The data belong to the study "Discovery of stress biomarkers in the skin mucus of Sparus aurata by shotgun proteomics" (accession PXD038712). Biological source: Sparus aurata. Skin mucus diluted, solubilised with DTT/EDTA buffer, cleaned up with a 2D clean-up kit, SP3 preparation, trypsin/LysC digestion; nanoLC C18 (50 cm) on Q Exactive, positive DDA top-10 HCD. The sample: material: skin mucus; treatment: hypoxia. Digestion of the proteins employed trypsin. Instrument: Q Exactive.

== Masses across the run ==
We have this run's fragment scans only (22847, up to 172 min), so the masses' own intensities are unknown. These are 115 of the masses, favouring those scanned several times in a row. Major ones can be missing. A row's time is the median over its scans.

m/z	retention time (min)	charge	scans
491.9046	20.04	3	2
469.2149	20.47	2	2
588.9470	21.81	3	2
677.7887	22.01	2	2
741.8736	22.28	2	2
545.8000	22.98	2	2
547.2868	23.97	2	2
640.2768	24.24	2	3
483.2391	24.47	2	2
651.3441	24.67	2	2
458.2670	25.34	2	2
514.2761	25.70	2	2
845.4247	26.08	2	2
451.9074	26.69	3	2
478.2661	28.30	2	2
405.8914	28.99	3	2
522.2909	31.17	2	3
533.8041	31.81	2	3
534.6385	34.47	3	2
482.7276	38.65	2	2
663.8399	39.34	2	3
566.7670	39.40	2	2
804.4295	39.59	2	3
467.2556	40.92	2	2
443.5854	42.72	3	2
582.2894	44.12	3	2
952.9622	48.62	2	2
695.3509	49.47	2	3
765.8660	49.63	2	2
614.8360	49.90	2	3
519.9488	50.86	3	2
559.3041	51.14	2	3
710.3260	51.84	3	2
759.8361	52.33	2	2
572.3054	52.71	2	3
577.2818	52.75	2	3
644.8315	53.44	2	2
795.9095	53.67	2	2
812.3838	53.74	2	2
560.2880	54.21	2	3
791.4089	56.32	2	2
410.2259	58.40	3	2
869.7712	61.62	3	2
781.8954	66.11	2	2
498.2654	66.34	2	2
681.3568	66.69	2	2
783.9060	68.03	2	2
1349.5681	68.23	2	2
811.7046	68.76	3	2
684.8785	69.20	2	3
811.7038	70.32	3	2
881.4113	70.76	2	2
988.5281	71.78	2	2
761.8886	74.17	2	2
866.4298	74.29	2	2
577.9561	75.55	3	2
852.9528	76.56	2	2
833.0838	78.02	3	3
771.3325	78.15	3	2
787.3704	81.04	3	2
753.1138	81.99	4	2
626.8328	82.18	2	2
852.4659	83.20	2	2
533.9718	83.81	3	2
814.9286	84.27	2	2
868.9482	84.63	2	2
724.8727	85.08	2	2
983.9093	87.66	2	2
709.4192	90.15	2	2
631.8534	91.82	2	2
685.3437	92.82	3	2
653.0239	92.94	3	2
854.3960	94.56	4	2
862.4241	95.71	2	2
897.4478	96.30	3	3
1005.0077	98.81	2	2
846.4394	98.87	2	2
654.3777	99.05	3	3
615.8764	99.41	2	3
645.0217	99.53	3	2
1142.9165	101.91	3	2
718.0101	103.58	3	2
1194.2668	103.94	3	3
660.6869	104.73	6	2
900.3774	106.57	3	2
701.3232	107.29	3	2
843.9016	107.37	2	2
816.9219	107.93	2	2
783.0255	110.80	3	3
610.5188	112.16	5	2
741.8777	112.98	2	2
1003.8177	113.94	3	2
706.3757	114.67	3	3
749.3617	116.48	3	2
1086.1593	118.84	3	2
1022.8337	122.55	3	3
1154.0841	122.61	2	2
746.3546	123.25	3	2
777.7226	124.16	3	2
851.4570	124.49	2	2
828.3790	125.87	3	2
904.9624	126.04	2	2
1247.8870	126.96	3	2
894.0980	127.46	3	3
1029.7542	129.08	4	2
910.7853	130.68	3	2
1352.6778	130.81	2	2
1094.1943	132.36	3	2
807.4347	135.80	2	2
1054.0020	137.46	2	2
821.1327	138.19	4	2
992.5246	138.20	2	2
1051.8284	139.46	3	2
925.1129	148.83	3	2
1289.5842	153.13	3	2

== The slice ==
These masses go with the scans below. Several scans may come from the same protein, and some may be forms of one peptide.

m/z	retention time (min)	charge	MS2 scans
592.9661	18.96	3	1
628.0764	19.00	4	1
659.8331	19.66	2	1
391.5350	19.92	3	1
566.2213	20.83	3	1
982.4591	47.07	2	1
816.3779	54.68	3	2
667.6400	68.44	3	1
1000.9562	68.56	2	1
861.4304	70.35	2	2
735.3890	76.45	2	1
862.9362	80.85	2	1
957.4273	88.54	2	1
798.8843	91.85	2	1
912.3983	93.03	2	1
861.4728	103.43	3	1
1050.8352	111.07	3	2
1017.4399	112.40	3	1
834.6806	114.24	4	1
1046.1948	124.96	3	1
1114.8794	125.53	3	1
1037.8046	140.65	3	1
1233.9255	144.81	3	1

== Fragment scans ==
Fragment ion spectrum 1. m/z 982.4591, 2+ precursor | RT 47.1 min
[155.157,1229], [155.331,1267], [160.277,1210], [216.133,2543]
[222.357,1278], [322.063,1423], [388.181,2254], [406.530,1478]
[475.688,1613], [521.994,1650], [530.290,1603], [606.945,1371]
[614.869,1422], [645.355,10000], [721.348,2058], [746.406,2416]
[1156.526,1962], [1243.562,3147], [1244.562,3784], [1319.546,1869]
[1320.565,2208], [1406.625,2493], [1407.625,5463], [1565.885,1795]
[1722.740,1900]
Leading candidate: SKGDGLYSC[+57.0215]SYTPNSSLK (confidence 90%)
From: Filamin B (FLNB, A0A671XU40)
Labelled peaks:
* 216.133 = b2
* 388.181 = b4
* 530.290 = y5-H2O
* 645.355 = y6
* 721.348 = b7
* 746.406 = y7
* 1156.526 = y10
* 1243.562 = y11
* 1244.562 = y11 13C
* 1319.546 = b12
* 1406.625 = y12

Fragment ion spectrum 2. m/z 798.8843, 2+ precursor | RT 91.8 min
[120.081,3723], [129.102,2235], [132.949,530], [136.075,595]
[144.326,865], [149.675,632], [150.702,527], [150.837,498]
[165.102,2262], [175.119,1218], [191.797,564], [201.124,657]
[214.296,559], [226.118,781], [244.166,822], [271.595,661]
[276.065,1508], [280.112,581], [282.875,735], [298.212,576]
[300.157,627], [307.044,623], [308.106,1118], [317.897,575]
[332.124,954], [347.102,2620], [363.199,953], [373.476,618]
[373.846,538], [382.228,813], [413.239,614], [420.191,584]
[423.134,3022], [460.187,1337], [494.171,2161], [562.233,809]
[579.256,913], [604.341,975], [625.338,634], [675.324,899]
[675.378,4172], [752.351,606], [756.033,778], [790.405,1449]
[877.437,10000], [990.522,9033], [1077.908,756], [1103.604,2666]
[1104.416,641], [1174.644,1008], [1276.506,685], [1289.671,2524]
Leading candidate: FC[+57.0215]DALISDAGIATSR (confidence 99%)
From: PYD and CARD domain containing (LOC115567534, A0A671Y314)
Labelled peaks:
* 120.081 = immonium F
* 175.119 = y1
* 201.124 = internal-IS
* 276.065 = internal-C[+57.0215]D
* 280.112 = a2
* 298.212 = internal-ALI
* 300.157 = internal-DAL
* 308.106 = b2
* 347.102 = internal-C[+57.0215]DA
* 363.199 = y3
* 413.239 = internal-DALI
* 423.134 = b3
* 460.187 = internal-C[+57.0215]DAL
* 494.171 = b4
* 604.341 = y6
* 675.378 = y7
* 790.405 = y8
* 877.437 = y9
* 990.522 = y10
* 1103.604 = y11
* 1174.644 = y12
* 1289.671 = y13

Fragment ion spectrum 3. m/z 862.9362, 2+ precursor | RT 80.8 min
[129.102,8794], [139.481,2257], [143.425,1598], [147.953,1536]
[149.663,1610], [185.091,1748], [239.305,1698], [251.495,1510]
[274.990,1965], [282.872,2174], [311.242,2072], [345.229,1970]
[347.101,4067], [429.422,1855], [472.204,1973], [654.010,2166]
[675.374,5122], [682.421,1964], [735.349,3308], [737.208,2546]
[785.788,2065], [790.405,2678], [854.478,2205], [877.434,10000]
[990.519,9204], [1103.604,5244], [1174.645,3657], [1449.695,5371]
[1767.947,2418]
Against scan 2, this peptide measures about 128.10 Da heavier. The peaks in common include scan 2's y7, y8, y9, y10, y11 and y12.
Leading candidate: KFC[+57.0215]DALISDAGIATSR (confidence 90%)
From: PYD and CARD domain containing (LOC115567534, A0A671Y314)
Labelled peaks:
* 347.101 = internal-C[+57.0215]DA
* 675.374 = y7
* 735.349 = b6
* 790.405 = y8
* 877.434 = y9
* 990.519 = y10
* 1103.604 = y11
* 1174.645 = y12
* 1449.695 = y14

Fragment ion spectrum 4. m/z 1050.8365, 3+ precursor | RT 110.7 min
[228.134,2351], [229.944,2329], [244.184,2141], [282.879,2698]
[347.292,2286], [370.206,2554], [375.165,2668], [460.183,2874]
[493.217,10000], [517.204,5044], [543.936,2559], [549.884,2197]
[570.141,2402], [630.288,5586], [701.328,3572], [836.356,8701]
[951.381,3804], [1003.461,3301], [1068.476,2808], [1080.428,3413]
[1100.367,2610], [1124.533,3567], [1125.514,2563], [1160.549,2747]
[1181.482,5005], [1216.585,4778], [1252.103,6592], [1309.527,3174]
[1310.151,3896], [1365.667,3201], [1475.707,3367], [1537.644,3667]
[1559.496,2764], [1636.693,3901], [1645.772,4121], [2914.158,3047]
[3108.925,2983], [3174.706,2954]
Leading candidate: EAGYGGLALAIEGPSKVDIQTEDVEDGTC[+57.0215]R (confidence 90%)
From: Filamin B (FLNB, A0A671XU40)
Labelled peaks:
* 228.134 = internal-GGL
* 370.206 = internal-GPSK
* 460.183 = b5-H2O
* 493.217 = y4
* 517.204 = b6-H2O
* 630.288 = b7-H2O
* 701.328 = b8-H2O
* 836.356 = y7
* 951.381 = y8
* 1003.461 = y18^2+
* 1080.428 = y9
* 1124.533 = y20^2+
* 1181.482 = y10
* 1216.585 = y22^2+
* 1252.103 = y23^2+
* 1309.527 = y11
* 1365.667 = y26^2+
* 1475.707 = y28^2+
* 1537.644 = y13

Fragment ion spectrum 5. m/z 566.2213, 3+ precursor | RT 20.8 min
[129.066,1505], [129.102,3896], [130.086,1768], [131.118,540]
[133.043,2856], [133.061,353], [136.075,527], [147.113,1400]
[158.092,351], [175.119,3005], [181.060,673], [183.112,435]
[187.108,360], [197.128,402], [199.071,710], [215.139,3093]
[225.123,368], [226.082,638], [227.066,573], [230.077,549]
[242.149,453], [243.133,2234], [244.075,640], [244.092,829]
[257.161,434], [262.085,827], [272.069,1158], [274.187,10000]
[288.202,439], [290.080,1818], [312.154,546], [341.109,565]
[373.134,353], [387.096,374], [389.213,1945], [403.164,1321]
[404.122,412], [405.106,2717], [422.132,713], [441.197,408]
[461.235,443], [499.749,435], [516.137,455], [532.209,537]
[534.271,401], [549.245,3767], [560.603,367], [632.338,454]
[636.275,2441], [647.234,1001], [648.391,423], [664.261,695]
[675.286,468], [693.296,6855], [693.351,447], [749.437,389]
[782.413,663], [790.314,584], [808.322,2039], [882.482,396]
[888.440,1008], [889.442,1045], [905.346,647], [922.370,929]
Leading candidate: IEC[+57.0215]EDQNDGSC[+57.0215]DVR (confidence 99%)
From: Filamin B (FLNB, A0A671XU40)
Labelled peaks:
* 133.043 = immonium C(cam)
* 158.092 = y1-NH3
* 175.119 = y1
* 215.139 = a2
* 225.123 = b2-H2O
* 230.077 = internal-ND
* 243.133 = b2
* 244.092 = internal-DQ
* 257.161 = y2-NH3
* 262.085 = internal-EC[+57.0215]-CO
* 272.069 = internal-EC[+57.0215]-H2O
* 274.187 = y2
* 290.080 = internal-EC[+57.0215]
* 373.134 = internal-EDQ
* 387.096 = internal-C[+57.0215]ED-H2O
* 389.213 = y3
* 403.164 = b3
* 405.106 = internal-C[+57.0215]ED
* 532.209 = b4
* 549.245 = y4
* 636.275 = y5
* 647.234 = b5
* 675.286 = y6-H2O
* 693.296 = y6
* 790.314 = y7-H2O
* 808.322 = y7
* 905.346 = y8-NH3
* 922.370 = y8

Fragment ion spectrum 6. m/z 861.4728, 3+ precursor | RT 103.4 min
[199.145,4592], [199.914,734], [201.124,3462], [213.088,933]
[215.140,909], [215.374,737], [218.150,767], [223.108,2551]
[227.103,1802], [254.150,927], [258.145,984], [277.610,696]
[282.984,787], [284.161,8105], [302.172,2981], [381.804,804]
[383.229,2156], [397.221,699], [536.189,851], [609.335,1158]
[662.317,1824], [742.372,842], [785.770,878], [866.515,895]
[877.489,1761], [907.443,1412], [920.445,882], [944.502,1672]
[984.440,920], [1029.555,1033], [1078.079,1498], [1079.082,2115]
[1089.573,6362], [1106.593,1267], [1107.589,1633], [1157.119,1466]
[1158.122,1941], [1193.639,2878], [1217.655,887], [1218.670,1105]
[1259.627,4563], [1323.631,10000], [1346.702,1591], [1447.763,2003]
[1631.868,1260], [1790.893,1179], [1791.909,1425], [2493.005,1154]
Leading candidate: VVATGPGLQQALTEKPN[+0.9840]NFNIITR (confidence 95%)
From: Filamin B (FLNB, A0A671XU40)
Labelled peaks:
* 199.145 = b2
* 609.335 = y10^2+
* 877.489 = y7
* 944.502 = y16^2+
* 1029.555 = y18^2+
* 1078.079 = y19^2+
* 1089.573 = y9
* 1106.593 = y20^2+
* 1157.119 = y21^2+
* 1217.655 = y10
* 1346.702 = y11
* 1447.763 = y12
* 1631.868 = y14

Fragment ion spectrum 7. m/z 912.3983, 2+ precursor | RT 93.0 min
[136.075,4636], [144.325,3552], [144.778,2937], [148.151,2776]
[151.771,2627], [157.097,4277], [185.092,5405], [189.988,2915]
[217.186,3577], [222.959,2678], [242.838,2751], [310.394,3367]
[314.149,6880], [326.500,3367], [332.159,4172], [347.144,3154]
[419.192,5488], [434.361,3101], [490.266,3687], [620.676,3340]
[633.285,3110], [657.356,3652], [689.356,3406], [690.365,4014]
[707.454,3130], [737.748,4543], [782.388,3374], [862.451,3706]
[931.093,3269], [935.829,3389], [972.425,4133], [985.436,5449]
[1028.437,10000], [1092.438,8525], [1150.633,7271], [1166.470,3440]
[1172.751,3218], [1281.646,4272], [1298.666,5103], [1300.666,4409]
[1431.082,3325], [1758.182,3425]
Leading candidate: SPFSVDVGPAC[+57.0215]M[+15.9949]PGAC[+57.0215]R (confidence 90%)
From: Filamin B (FLNB, A0A671XU40)
Labelled peaks:
* 157.097 = a2
* 185.092 = b2
* 314.149 = b3-H2O
* 332.159 = b3
* 419.192 = b4
* 633.285 = b6
* 1028.437 = y10-CH4SO
* 1092.438 = y10

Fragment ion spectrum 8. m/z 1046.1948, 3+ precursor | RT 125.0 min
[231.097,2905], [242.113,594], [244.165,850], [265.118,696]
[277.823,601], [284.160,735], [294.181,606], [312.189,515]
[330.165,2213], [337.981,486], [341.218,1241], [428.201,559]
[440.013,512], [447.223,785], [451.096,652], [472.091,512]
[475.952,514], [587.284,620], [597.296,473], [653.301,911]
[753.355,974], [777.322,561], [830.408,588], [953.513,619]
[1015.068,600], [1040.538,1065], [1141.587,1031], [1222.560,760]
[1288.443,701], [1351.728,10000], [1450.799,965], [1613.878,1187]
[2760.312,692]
Leading candidate: TEVVDNKDGTYTVTYVPLTSGMYTLQLK (confidence 90%)
From: Filamin B (FLNB, A0A671XU40)
Labelled peaks:
* 231.097 = b2
* 265.118 = internal-TY
* 294.181 = internal-PLT-H2O
* 312.189 = internal-PLT
* 330.165 = b3
* 587.284 = internal-PLTSGM
* 653.301 = b12-H2O^2+
* 753.355 = b14-H2O^2+
* 953.513 = y8
* 1040.538 = y9
* 1141.587 = y10
* 1222.560 = b11
* 1351.728 = y12
* 1450.799 = y13
* 1613.878 = y14

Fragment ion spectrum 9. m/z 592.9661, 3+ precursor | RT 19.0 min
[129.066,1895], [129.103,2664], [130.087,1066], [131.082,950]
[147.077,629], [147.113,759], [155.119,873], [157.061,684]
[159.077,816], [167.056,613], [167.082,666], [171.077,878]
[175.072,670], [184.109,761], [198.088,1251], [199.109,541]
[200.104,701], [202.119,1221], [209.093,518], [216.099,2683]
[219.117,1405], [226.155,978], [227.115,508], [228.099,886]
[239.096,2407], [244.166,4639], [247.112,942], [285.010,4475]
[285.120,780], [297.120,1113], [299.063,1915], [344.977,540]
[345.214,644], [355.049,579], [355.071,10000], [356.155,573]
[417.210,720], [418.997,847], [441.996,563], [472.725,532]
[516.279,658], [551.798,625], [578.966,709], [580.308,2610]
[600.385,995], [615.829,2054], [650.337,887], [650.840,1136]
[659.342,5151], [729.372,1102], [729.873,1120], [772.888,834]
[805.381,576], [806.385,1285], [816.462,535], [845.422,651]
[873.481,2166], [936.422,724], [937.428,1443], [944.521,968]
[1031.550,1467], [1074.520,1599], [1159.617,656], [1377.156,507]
Leading candidate: AGSSRSAGASAGTDRVTPK picked at isotope +1 (confidence 90%)
From: PYD and CARD domain containing (LOC115567534, A0A671Y314)
Labelled peaks:
* 129.066 = b2
* 129.103 = y1-H2O
* 130.087 = y1-NH3
* 131.082 = internal-SA-CO
* 147.077 = internal-SS-CO
* 147.113 = y1
* 157.061 = internal-SS-H2O
* 159.077 = internal-SA
* 175.072 = internal-SS
* 198.088 = b3-H2O
* 199.109 = internal-TP
* 200.104 = internal-AGA
* 216.099 = b3
* 226.155 = y2-H2O
* 244.166 = y2
* 285.120 = b4-H2O
* 345.214 = y3
* 516.279 = y10^2+
* 551.798 = y11^2+
* 580.308 = y12^2+
* 600.385 = y5
* 615.829 = y13^2+
* 650.337 = y14-H2O^2+
* 650.840 = y14-H2O^2+ 13C
* 659.342 = y14^2+
* 816.462 = y7
* 873.481 = y8
* 944.521 = y9
* 1031.550 = y10
* 1159.617 = y12

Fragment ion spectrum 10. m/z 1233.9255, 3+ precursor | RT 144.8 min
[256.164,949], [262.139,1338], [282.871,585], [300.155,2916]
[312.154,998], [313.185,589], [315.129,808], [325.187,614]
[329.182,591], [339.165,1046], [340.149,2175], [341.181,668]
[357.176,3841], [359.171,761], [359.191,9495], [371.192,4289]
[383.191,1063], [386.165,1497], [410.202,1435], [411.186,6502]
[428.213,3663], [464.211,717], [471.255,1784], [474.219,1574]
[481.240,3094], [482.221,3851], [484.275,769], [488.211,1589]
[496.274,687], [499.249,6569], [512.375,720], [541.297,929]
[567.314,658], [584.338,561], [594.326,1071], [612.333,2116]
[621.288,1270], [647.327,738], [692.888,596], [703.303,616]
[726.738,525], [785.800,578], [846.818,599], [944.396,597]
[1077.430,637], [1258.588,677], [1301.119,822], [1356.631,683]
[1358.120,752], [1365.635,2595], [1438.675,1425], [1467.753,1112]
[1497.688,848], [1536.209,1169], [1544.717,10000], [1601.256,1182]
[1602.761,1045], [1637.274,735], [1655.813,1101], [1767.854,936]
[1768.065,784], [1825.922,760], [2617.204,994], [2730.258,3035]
Leading candidate: QDLAAIPDFQSGAMENWGLTTYRETGLLFDPDK (confidence 90%)
From: Aminopeptidase (ERAP1, A0A671WWM2)
Labelled peaks:
* 256.164 = internal-LAA
* 262.139 = y2
* 300.155 = internal-DLA
* 329.182 = a3
* 339.165 = b3-H2O
* 340.149 = b3-NH3
* 341.181 = y3-H2O
* 357.176 = b3
* 359.171 = y6-NH3^2+
* 359.191 = y3
* 371.192 = internal-DLAA
* 410.202 = b4-H2O
* 411.186 = b4-NH3
* 428.213 = b4
* 471.255 = a5
* 474.219 = y4
* 481.240 = b5-H2O
* 482.221 = b5-NH3
* 488.211 = internal-PDFQ
* 499.249 = b5
* 584.338 = a6
* 594.326 = b6-H2O
* 612.333 = b6
* 621.288 = y5
* 1301.119 = y23^2+
* 1356.631 = y24-NH3^2+
* 1438.675 = y25^2+
* 1536.209 = y27-NH3^2+
* 1544.717 = y27^2+
* 1601.256 = y28^2+
* 1655.813 = y14
* 1825.922 = y16

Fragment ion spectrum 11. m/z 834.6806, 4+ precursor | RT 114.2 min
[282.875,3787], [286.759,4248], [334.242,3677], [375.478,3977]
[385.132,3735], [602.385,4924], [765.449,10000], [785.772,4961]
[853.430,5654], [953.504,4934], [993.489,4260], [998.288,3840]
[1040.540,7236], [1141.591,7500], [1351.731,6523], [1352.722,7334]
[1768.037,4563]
Relative to scan 8, this peptide measures about 199.13 Da heavier. Shared peaks include scan 8's y8, y9, y10 and y12.
Leading candidate: AKTEVVDNKDGTYTVTYVPLTSGMYTLQLK (confidence 60%)
From: Filamin B (FLNB, A0A671XU40), if the peptide is right
Labelled peaks:
* 602.385 = y5
* 765.449 = y6
* 953.504 = y8
* 1040.540 = y9
* 1141.591 = y10
* 1351.731 = y12

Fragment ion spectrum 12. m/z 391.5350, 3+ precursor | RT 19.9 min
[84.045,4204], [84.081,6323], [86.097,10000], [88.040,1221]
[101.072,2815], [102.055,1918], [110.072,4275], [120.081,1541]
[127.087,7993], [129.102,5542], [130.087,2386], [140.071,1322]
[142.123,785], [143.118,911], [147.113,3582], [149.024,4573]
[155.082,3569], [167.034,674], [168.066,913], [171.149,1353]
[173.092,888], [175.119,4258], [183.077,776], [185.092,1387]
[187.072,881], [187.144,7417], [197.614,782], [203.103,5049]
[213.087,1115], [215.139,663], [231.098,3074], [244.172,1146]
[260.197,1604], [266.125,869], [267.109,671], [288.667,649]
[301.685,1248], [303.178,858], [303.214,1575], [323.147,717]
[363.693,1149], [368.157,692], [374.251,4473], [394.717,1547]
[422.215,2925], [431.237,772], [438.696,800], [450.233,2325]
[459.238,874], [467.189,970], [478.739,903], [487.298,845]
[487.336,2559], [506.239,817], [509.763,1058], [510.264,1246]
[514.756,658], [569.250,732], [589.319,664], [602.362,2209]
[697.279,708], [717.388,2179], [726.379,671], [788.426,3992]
Leading candidate: GPTEADDLAKR (confidence 99%)
From: Glucose-6-phosphate 1-dehydrogenase (G6PD, A0A671W2T6)
Labelled peaks:
* 84.045 = immonium E-H2O
* 84.081 = immonium K-NH3
* 86.097 = immonium L/I
* 88.040 = immonium D
* 102.055 = immonium E
* 127.087 = a2
* 155.082 = b2
* 175.119 = y1
* 244.172 = y4^2+
* 301.685 = y5^2+
* 303.214 = y2
* 374.251 = y3
* 394.717 = y7^2+
* 450.233 = y8-H2O^2+
* 459.238 = y8^2+
* 487.336 = y4
* 509.763 = y9^2+
* 510.264 = y9^2+ 13C
* 602.362 = y5
* 717.388 = y6
* 788.426 = y7

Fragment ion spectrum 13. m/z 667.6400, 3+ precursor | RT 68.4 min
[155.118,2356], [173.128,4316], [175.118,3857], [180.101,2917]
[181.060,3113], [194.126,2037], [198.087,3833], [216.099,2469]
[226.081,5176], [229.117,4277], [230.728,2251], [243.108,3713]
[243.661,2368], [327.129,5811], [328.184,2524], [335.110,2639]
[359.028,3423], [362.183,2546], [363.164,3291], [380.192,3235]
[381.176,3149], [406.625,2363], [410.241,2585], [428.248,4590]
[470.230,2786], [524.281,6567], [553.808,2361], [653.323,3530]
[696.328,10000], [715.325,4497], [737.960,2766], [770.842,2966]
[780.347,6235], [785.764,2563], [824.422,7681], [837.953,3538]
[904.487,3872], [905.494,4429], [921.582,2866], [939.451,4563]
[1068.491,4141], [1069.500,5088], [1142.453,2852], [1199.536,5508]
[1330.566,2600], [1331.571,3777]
Leading candidate: QNTVEVMMEDKGDSVYR (confidence 99%)
From: Filamin B (FLNB, A0A671XU40)
Labelled peaks:
* 175.118 = y1
* 198.087 = internal-NT-H2O
* 216.099 = internal-NT
* 226.081 = b2-NH3
* 229.117 = internal-VE
* 243.108 = b2
* 327.129 = b3-NH3
* 328.184 = internal-VEV
* 470.230 = y8^2+
* 524.281 = y4
* 653.323 = b6-H2O
* 696.328 = y6
* 715.325 = y12^2+
* 770.842 = y13-H2O^2+
* 824.422 = y7
* 939.451 = y8
* 1068.491 = y9
* 1069.500 = y9 13C
* 1199.536 = y10
* 1330.566 = y11
* 1331.571 = y11 13C

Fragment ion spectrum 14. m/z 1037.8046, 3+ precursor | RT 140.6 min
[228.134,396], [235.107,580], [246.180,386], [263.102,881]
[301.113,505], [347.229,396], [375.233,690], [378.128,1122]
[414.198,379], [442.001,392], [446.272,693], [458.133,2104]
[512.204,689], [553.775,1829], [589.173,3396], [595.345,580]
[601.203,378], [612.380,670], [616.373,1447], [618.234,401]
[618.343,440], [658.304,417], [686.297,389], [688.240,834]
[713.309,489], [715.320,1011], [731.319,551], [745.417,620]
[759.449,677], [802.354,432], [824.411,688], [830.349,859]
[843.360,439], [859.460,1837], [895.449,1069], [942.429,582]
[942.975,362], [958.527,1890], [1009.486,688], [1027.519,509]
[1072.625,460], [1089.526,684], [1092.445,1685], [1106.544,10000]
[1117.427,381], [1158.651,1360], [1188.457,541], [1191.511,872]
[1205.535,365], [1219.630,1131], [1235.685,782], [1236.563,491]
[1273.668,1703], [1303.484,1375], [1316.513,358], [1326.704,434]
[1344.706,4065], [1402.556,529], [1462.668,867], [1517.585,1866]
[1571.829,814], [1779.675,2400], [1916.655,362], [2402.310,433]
Leading candidate: C[+39.9949]EANMVGDKEADVDFDIIPNANDTFTVK (confidence 70%)
From: Filamin B (FLNB, A0A671XU40), if the peptide is right
Labelled peaks:
* 235.107 = internal-DF-CO
* 246.180 = y2
* 263.102 = internal-DF
* 301.113 = internal-AND
* 347.229 = y3
* 378.128 = internal-DFD
* 458.133 = b4
* 512.204 = internal-PNAND
* 553.775 = y10^2+
* 589.173 = b5
* 595.345 = y5
* 688.240 = b6
* 824.411 = y7
* 895.449 = y8
* 1009.486 = y9
* 1089.526 = y10-NH3
* 1106.544 = y10
* 1117.427 = b10
* 1188.457 = b11
* 1219.630 = y11
* 1303.484 = b12
* 1402.556 = b13
* 1517.585 = b14
* 1779.675 = b16

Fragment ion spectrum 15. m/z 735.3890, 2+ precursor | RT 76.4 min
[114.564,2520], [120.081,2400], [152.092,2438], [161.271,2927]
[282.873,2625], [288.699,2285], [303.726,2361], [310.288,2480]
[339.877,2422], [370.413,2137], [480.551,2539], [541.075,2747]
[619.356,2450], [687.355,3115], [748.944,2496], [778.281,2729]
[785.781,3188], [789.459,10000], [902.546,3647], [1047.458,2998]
Leading candidate: MANNHIGISFIPR (confidence 90%)
From: Filamin B (FLNB, A0A671XU40)
Labelled peaks:
* 120.081 = immonium F
* 619.356 = y5
* 789.459 = y7
* 902.546 = y8

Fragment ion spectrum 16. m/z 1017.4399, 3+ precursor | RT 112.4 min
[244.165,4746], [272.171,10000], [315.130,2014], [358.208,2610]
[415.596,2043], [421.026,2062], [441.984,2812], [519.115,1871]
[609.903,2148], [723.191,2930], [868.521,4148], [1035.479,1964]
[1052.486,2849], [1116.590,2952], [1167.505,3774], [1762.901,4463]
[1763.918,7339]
Leading candidate: ADQC[+57.0215]YDDIRISQMTWDSNFC[+57.0215]SVNPK (confidence 90%)
From: Coronin (coro1a, A0A671Y936)
Labelled peaks:
* 244.165 = y2
* 315.130 = b3
* 358.208 = y3
* 1035.479 = y17^2+
* 1052.486 = y9
* 1167.505 = y10

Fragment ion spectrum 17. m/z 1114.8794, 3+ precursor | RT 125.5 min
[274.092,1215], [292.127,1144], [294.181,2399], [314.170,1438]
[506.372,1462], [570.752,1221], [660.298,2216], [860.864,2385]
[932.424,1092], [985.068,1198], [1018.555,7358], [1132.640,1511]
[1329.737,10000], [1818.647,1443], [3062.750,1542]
Leading candidate: AEISC[+57.0215]VDNKDGTC[+57.0215]SVTYLPTLPGDYNILVK (confidence 60%)
From: Filamin B (FLNB, A0A671XU40), if the peptide is right
Labelled peaks:
* 314.170 = b3
* 660.298 = b6
* 860.864 = b16-NH3^2+
* 1018.555 = y9
* 1329.737 = y12

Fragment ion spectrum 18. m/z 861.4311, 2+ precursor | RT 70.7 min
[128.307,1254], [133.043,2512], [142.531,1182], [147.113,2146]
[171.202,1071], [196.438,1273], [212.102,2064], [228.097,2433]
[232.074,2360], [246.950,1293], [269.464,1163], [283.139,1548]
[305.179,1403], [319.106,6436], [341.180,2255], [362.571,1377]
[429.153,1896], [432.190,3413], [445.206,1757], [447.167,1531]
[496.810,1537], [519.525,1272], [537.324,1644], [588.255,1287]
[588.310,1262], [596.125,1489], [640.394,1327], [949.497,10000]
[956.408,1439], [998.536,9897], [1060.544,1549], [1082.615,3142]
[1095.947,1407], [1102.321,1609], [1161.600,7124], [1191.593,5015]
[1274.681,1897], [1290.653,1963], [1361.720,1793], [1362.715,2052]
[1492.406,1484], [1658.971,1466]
Leading candidate: TGC[+57.0215]LVNQPAEFTVSAK (confidence 90%)
From: Filamin B (FLNB, A0A671XU40)
Labelled peaks:
* 133.043 = immonium C(cam)
* 147.113 = y1
* 305.179 = y3
* 319.106 = b3
* 432.190 = b4
* 445.206 = internal-PAEF
* 949.497 = y9
* 1191.593 = y11
* 1290.653 = y12

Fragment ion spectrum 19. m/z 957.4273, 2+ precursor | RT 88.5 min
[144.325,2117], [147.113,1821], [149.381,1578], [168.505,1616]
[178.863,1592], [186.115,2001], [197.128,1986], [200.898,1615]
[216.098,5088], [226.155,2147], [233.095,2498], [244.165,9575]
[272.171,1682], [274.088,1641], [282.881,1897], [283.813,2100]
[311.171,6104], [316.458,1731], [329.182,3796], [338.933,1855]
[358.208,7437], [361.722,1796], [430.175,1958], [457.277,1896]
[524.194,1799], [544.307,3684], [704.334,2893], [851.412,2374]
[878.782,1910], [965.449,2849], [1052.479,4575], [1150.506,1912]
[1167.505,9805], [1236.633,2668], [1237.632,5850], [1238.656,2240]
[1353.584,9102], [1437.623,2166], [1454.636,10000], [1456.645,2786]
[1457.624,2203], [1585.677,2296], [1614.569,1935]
Compared with scan 16, the neutral mass is about 1136.46 Da lighter. The peaks in common include scan 16's y2, y3, y9 and y10.
Leading candidate: ISQMTWDSNFC[+57.0215]SVNPK (confidence 99%)
From: Coronin (coro1a, A0A671Y936)
Labelled peaks:
* 147.113 = y1
* 216.098 = internal-SQ
* 226.155 = y2-H2O
* 233.095 = internal-MT
* 244.165 = y2
* 311.171 = b3-H2O
* 329.182 = b3
* 358.208 = y3
* 457.277 = y4
* 544.307 = y5
* 704.334 = y6
* 851.412 = y7
* 965.449 = y8
* 1052.479 = y9
* 1167.505 = y10
* 1353.584 = y11
* 1454.636 = y12
* 1585.677 = y13

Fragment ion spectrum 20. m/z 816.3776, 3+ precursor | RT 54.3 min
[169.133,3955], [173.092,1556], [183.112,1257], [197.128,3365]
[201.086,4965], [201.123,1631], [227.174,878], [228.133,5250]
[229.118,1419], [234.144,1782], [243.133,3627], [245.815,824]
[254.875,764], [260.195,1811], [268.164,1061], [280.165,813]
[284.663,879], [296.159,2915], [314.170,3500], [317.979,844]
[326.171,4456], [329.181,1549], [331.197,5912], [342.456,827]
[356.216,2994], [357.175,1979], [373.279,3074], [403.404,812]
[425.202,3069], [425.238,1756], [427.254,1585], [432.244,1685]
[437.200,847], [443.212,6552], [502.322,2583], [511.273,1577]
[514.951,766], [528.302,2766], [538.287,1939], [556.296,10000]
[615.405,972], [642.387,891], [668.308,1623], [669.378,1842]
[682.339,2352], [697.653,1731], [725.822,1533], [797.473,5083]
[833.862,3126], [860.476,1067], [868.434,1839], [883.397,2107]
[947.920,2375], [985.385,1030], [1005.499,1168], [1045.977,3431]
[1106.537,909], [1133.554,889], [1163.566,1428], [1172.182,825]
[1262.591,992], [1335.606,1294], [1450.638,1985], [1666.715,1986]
Leading candidate: GVAEPVEVTDN[+0.9840]GDGTHSVSYTPSK (confidence 99%)
From: Filamin B (FLNB, A0A671XU40)
Labelled peaks:
* 228.133 = b3
* 234.144 = y2
* 314.170 = y3-NH3
* 326.171 = internal-EPV
* 329.181 = a4
* 331.197 = y3
* 357.175 = b4
* 425.238 = internal-PVEV
* 432.244 = y4
* 437.200 = internal-SVSY
* 668.308 = y13^2+
* 682.339 = b7
* 725.822 = y14^2+
* 833.862 = b17^2+
* 868.434 = y8
* 883.397 = b18^2+
* 947.920 = y18^2+
* 1005.499 = y9
* 1045.977 = y20^2+
* 1106.537 = y10
* 1163.566 = y11
* 1335.606 = y13
* 1450.638 = y14
* 1666.715 = b17

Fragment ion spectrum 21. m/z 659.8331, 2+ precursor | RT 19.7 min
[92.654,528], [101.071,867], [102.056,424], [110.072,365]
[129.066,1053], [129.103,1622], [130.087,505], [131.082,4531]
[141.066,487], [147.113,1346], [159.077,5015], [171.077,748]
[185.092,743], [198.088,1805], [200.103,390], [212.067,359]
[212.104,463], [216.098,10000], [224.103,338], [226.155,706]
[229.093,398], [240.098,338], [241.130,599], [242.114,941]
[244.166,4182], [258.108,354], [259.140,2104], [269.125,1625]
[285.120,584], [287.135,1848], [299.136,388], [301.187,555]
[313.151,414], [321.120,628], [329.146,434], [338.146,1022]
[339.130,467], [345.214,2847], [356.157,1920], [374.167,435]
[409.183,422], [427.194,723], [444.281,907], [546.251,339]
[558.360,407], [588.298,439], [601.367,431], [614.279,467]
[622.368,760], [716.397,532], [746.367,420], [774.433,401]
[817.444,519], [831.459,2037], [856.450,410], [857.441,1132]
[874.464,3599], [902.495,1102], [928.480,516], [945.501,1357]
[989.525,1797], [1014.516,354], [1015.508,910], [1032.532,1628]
Leading candidate: SAGASAGTDR[+0.9840]VTPK (confidence 90%)
From: PYD and CARD domain containing (LOC115567534, A0A671Y314)
Labelled peaks:
* 101.071 = internal-AG-CO
* 129.066 = internal-AG
* 129.103 = y1-H2O
* 130.087 = y1-NH3
* 131.082 = a2
* 141.066 = b2-H2O
* 147.113 = y1
* 159.077 = b2
* 198.088 = b3-H2O
* 200.103 = internal-AGA
* 216.098 = b3
* 226.155 = y2-H2O
* 244.166 = y2
* 259.140 = a4
* 269.125 = b4-H2O
* 287.135 = b4
* 345.214 = y3
* 356.157 = b5-H2O
* 374.167 = b5
* 427.194 = b6-H2O
* 444.281 = y4
* 601.367 = y5
* 716.397 = y6
* 817.444 = y7
* 856.450 = y8-H2O
* 857.441 = y8-NH3
* 874.464 = y8
* 928.480 = y9-NH3
* 945.501 = y9
* 1014.516 = y10-H2O
* 1015.508 = y10-NH3
* 1032.532 = y10

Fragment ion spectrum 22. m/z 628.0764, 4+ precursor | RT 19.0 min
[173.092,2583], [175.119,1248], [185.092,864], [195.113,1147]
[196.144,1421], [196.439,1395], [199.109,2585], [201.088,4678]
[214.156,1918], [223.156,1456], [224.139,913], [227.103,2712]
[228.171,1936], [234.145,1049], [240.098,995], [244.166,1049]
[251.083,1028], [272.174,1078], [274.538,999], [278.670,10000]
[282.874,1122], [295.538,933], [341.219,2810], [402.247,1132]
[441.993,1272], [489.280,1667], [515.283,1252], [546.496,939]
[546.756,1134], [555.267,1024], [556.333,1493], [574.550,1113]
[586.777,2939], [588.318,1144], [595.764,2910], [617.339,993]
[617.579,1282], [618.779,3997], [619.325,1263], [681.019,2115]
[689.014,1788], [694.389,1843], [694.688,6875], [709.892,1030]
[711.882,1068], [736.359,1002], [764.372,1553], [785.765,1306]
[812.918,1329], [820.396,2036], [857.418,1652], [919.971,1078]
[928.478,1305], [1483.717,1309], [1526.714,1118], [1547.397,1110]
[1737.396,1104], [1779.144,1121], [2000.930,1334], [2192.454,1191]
Leading candidate: AEVKPESQTTTQRPQR[+0.9840]DQRPR (confidence 70%)
From: GTPase activating protein (SH3 domain) binding protein 1 (G3BP1, A0A671US19), if the peptide is right
Labelled peaks:
* 173.092 = a2
* 175.119 = y1
* 201.088 = b2
* 272.174 = y2
* 278.670 = y4^2+
* 556.333 = y4
* 619.325 = y15^3+
* 694.688 = b18^3+
* 919.971 = b16^2+
* 928.478 = y15^2+

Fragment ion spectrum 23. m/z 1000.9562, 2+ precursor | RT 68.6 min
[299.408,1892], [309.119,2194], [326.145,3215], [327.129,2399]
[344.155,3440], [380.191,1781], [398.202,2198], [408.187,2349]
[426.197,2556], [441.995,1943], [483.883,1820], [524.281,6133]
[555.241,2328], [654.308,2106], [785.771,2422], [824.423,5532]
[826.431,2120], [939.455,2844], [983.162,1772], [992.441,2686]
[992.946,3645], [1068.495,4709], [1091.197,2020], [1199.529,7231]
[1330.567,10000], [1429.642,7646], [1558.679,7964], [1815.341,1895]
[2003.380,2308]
Same neutral mass as scan 13, at another charge and at about the same time. Recurring here: that scan's y4, y7, y8, y9, y10 and y11.
Leading candidate: QNTVEVMMEDKGDSVYR (confidence 99%)
From: Filamin B (FLNB, A0A671XU40)
Labelled peaks:
* 326.145 = b3-H2O
* 327.129 = b3-NH3
* 344.155 = b3
* 426.197 = b4-NH3
* 524.281 = y4
* 555.241 = b5-NH3
* 654.308 = b6-NH3
* 824.423 = y7
* 939.455 = y8
* 992.441 = parent-NH3^2+
* 992.946 = parent-NH3^2+ 13C
* 1068.495 = y9
* 1199.529 = y10
* 1330.567 = y11
* 1429.642 = y12
* 1558.679 = y13

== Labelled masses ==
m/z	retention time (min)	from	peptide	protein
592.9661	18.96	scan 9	AGSSRSAGASAGTDRVTPK picked at isotope +1	PYD and CARD domain containing (A0A671Y314)
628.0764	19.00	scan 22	AEVKPESQTTTQRPQR[+0.9840]DQRPR (uncertain)	G3BP1, if the peptide is right
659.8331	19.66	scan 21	SAGASAGTDR[+0.9840]VTPK	PYD and CARD domain containing (A0A671Y314)
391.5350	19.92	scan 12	GPTEADDLAKR	G6PD
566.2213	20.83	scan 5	IEC[+57.0215]EDQNDGSC[+57.0215]DVR	FLNB
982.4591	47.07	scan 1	SKGDGLYSC[+57.0215]SYTPNSSLK	FLNB
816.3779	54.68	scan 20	GVAEPVEVTDN[+0.9840]GDGTHSVSYTPSK	FLNB
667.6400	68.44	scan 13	QNTVEVMMEDKGDSVYR	FLNB
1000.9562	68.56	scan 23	QNTVEVMMEDKGDSVYR	FLNB
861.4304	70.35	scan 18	TGC[+57.0215]LVNQPAEFTVSAK	FLNB
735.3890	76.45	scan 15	MANNHIGISFIPR	FLNB
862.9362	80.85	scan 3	KFC[+57.0215]DALISDAGIATSR	PYD and CARD domain containing (A0A671Y314)
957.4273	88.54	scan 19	ISQMTWDSNFC[+57.0215]SVNPK	coro1a
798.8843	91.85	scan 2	FC[+57.0215]DALISDAGIATSR	PYD and CARD domain containing (A0A671Y314)
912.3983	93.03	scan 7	SPFSVDVGPAC[+57.0215]M[+15.9949]PGAC[+57.0215]R	FLNB
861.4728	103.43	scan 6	VVATGPGLQQALTEKPN[+0.9840]NFNIITR	FLNB
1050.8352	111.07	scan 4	EAGYGGLALAIEGPSKVDIQTEDVEDGTC[+57.0215]R	FLNB
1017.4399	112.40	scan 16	ADQC[+57.0215]YDDIRISQMTWDSNFC[+57.0215]SVNPK	coro1a
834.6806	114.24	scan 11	AKTEVVDNKDGTYTVTYVPLTSGMYTLQLK (uncertain)	FLNB, if the peptide is right
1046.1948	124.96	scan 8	TEVVDNKDGTYTVTYVPLTSGMYTLQLK	FLNB
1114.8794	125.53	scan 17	AEISC[+57.0215]VDNKDGTC[+57.0215]SVTYLPTLPGDYNILVK (uncertain)	FLNB, if the peptide is right
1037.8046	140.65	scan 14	C[+39.9949]EANMVGDKEADVDFDIIPNANDTFTVK (uncertain)	FLNB, if the peptide is right
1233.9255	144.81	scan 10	QDLAAIPDFQSGAMENWGLTTYRETGLLFDPDK	ERAP1

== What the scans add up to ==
- Scans 1, 4, 5, 6, 7, 8, 13, 15, 18, 20 and 23: 10 peptides of Filamin B (FLNB, A0A671XU40). These scans cover residues 397-413, 438-454, 592-605, 656-671, 696-713, 1177-1204, 1328-1351, 1461-1484, 1958-1970 and 2030-2059 of its 2605 residues. Scans 11, 14 and 17 may belong here too.
- Scans 2, 3, 9 and 21: 4 peptides of PYD and CARD domain containing (LOC115567534, A0A671Y314). These scans cover residues 24-39 and 92-110 of its 197 residues.
- Scans 16 and 19: 2 peptides of Coronin (coro1a, A0A671Y936). These scans cover residues 21-45 of its 457 residues.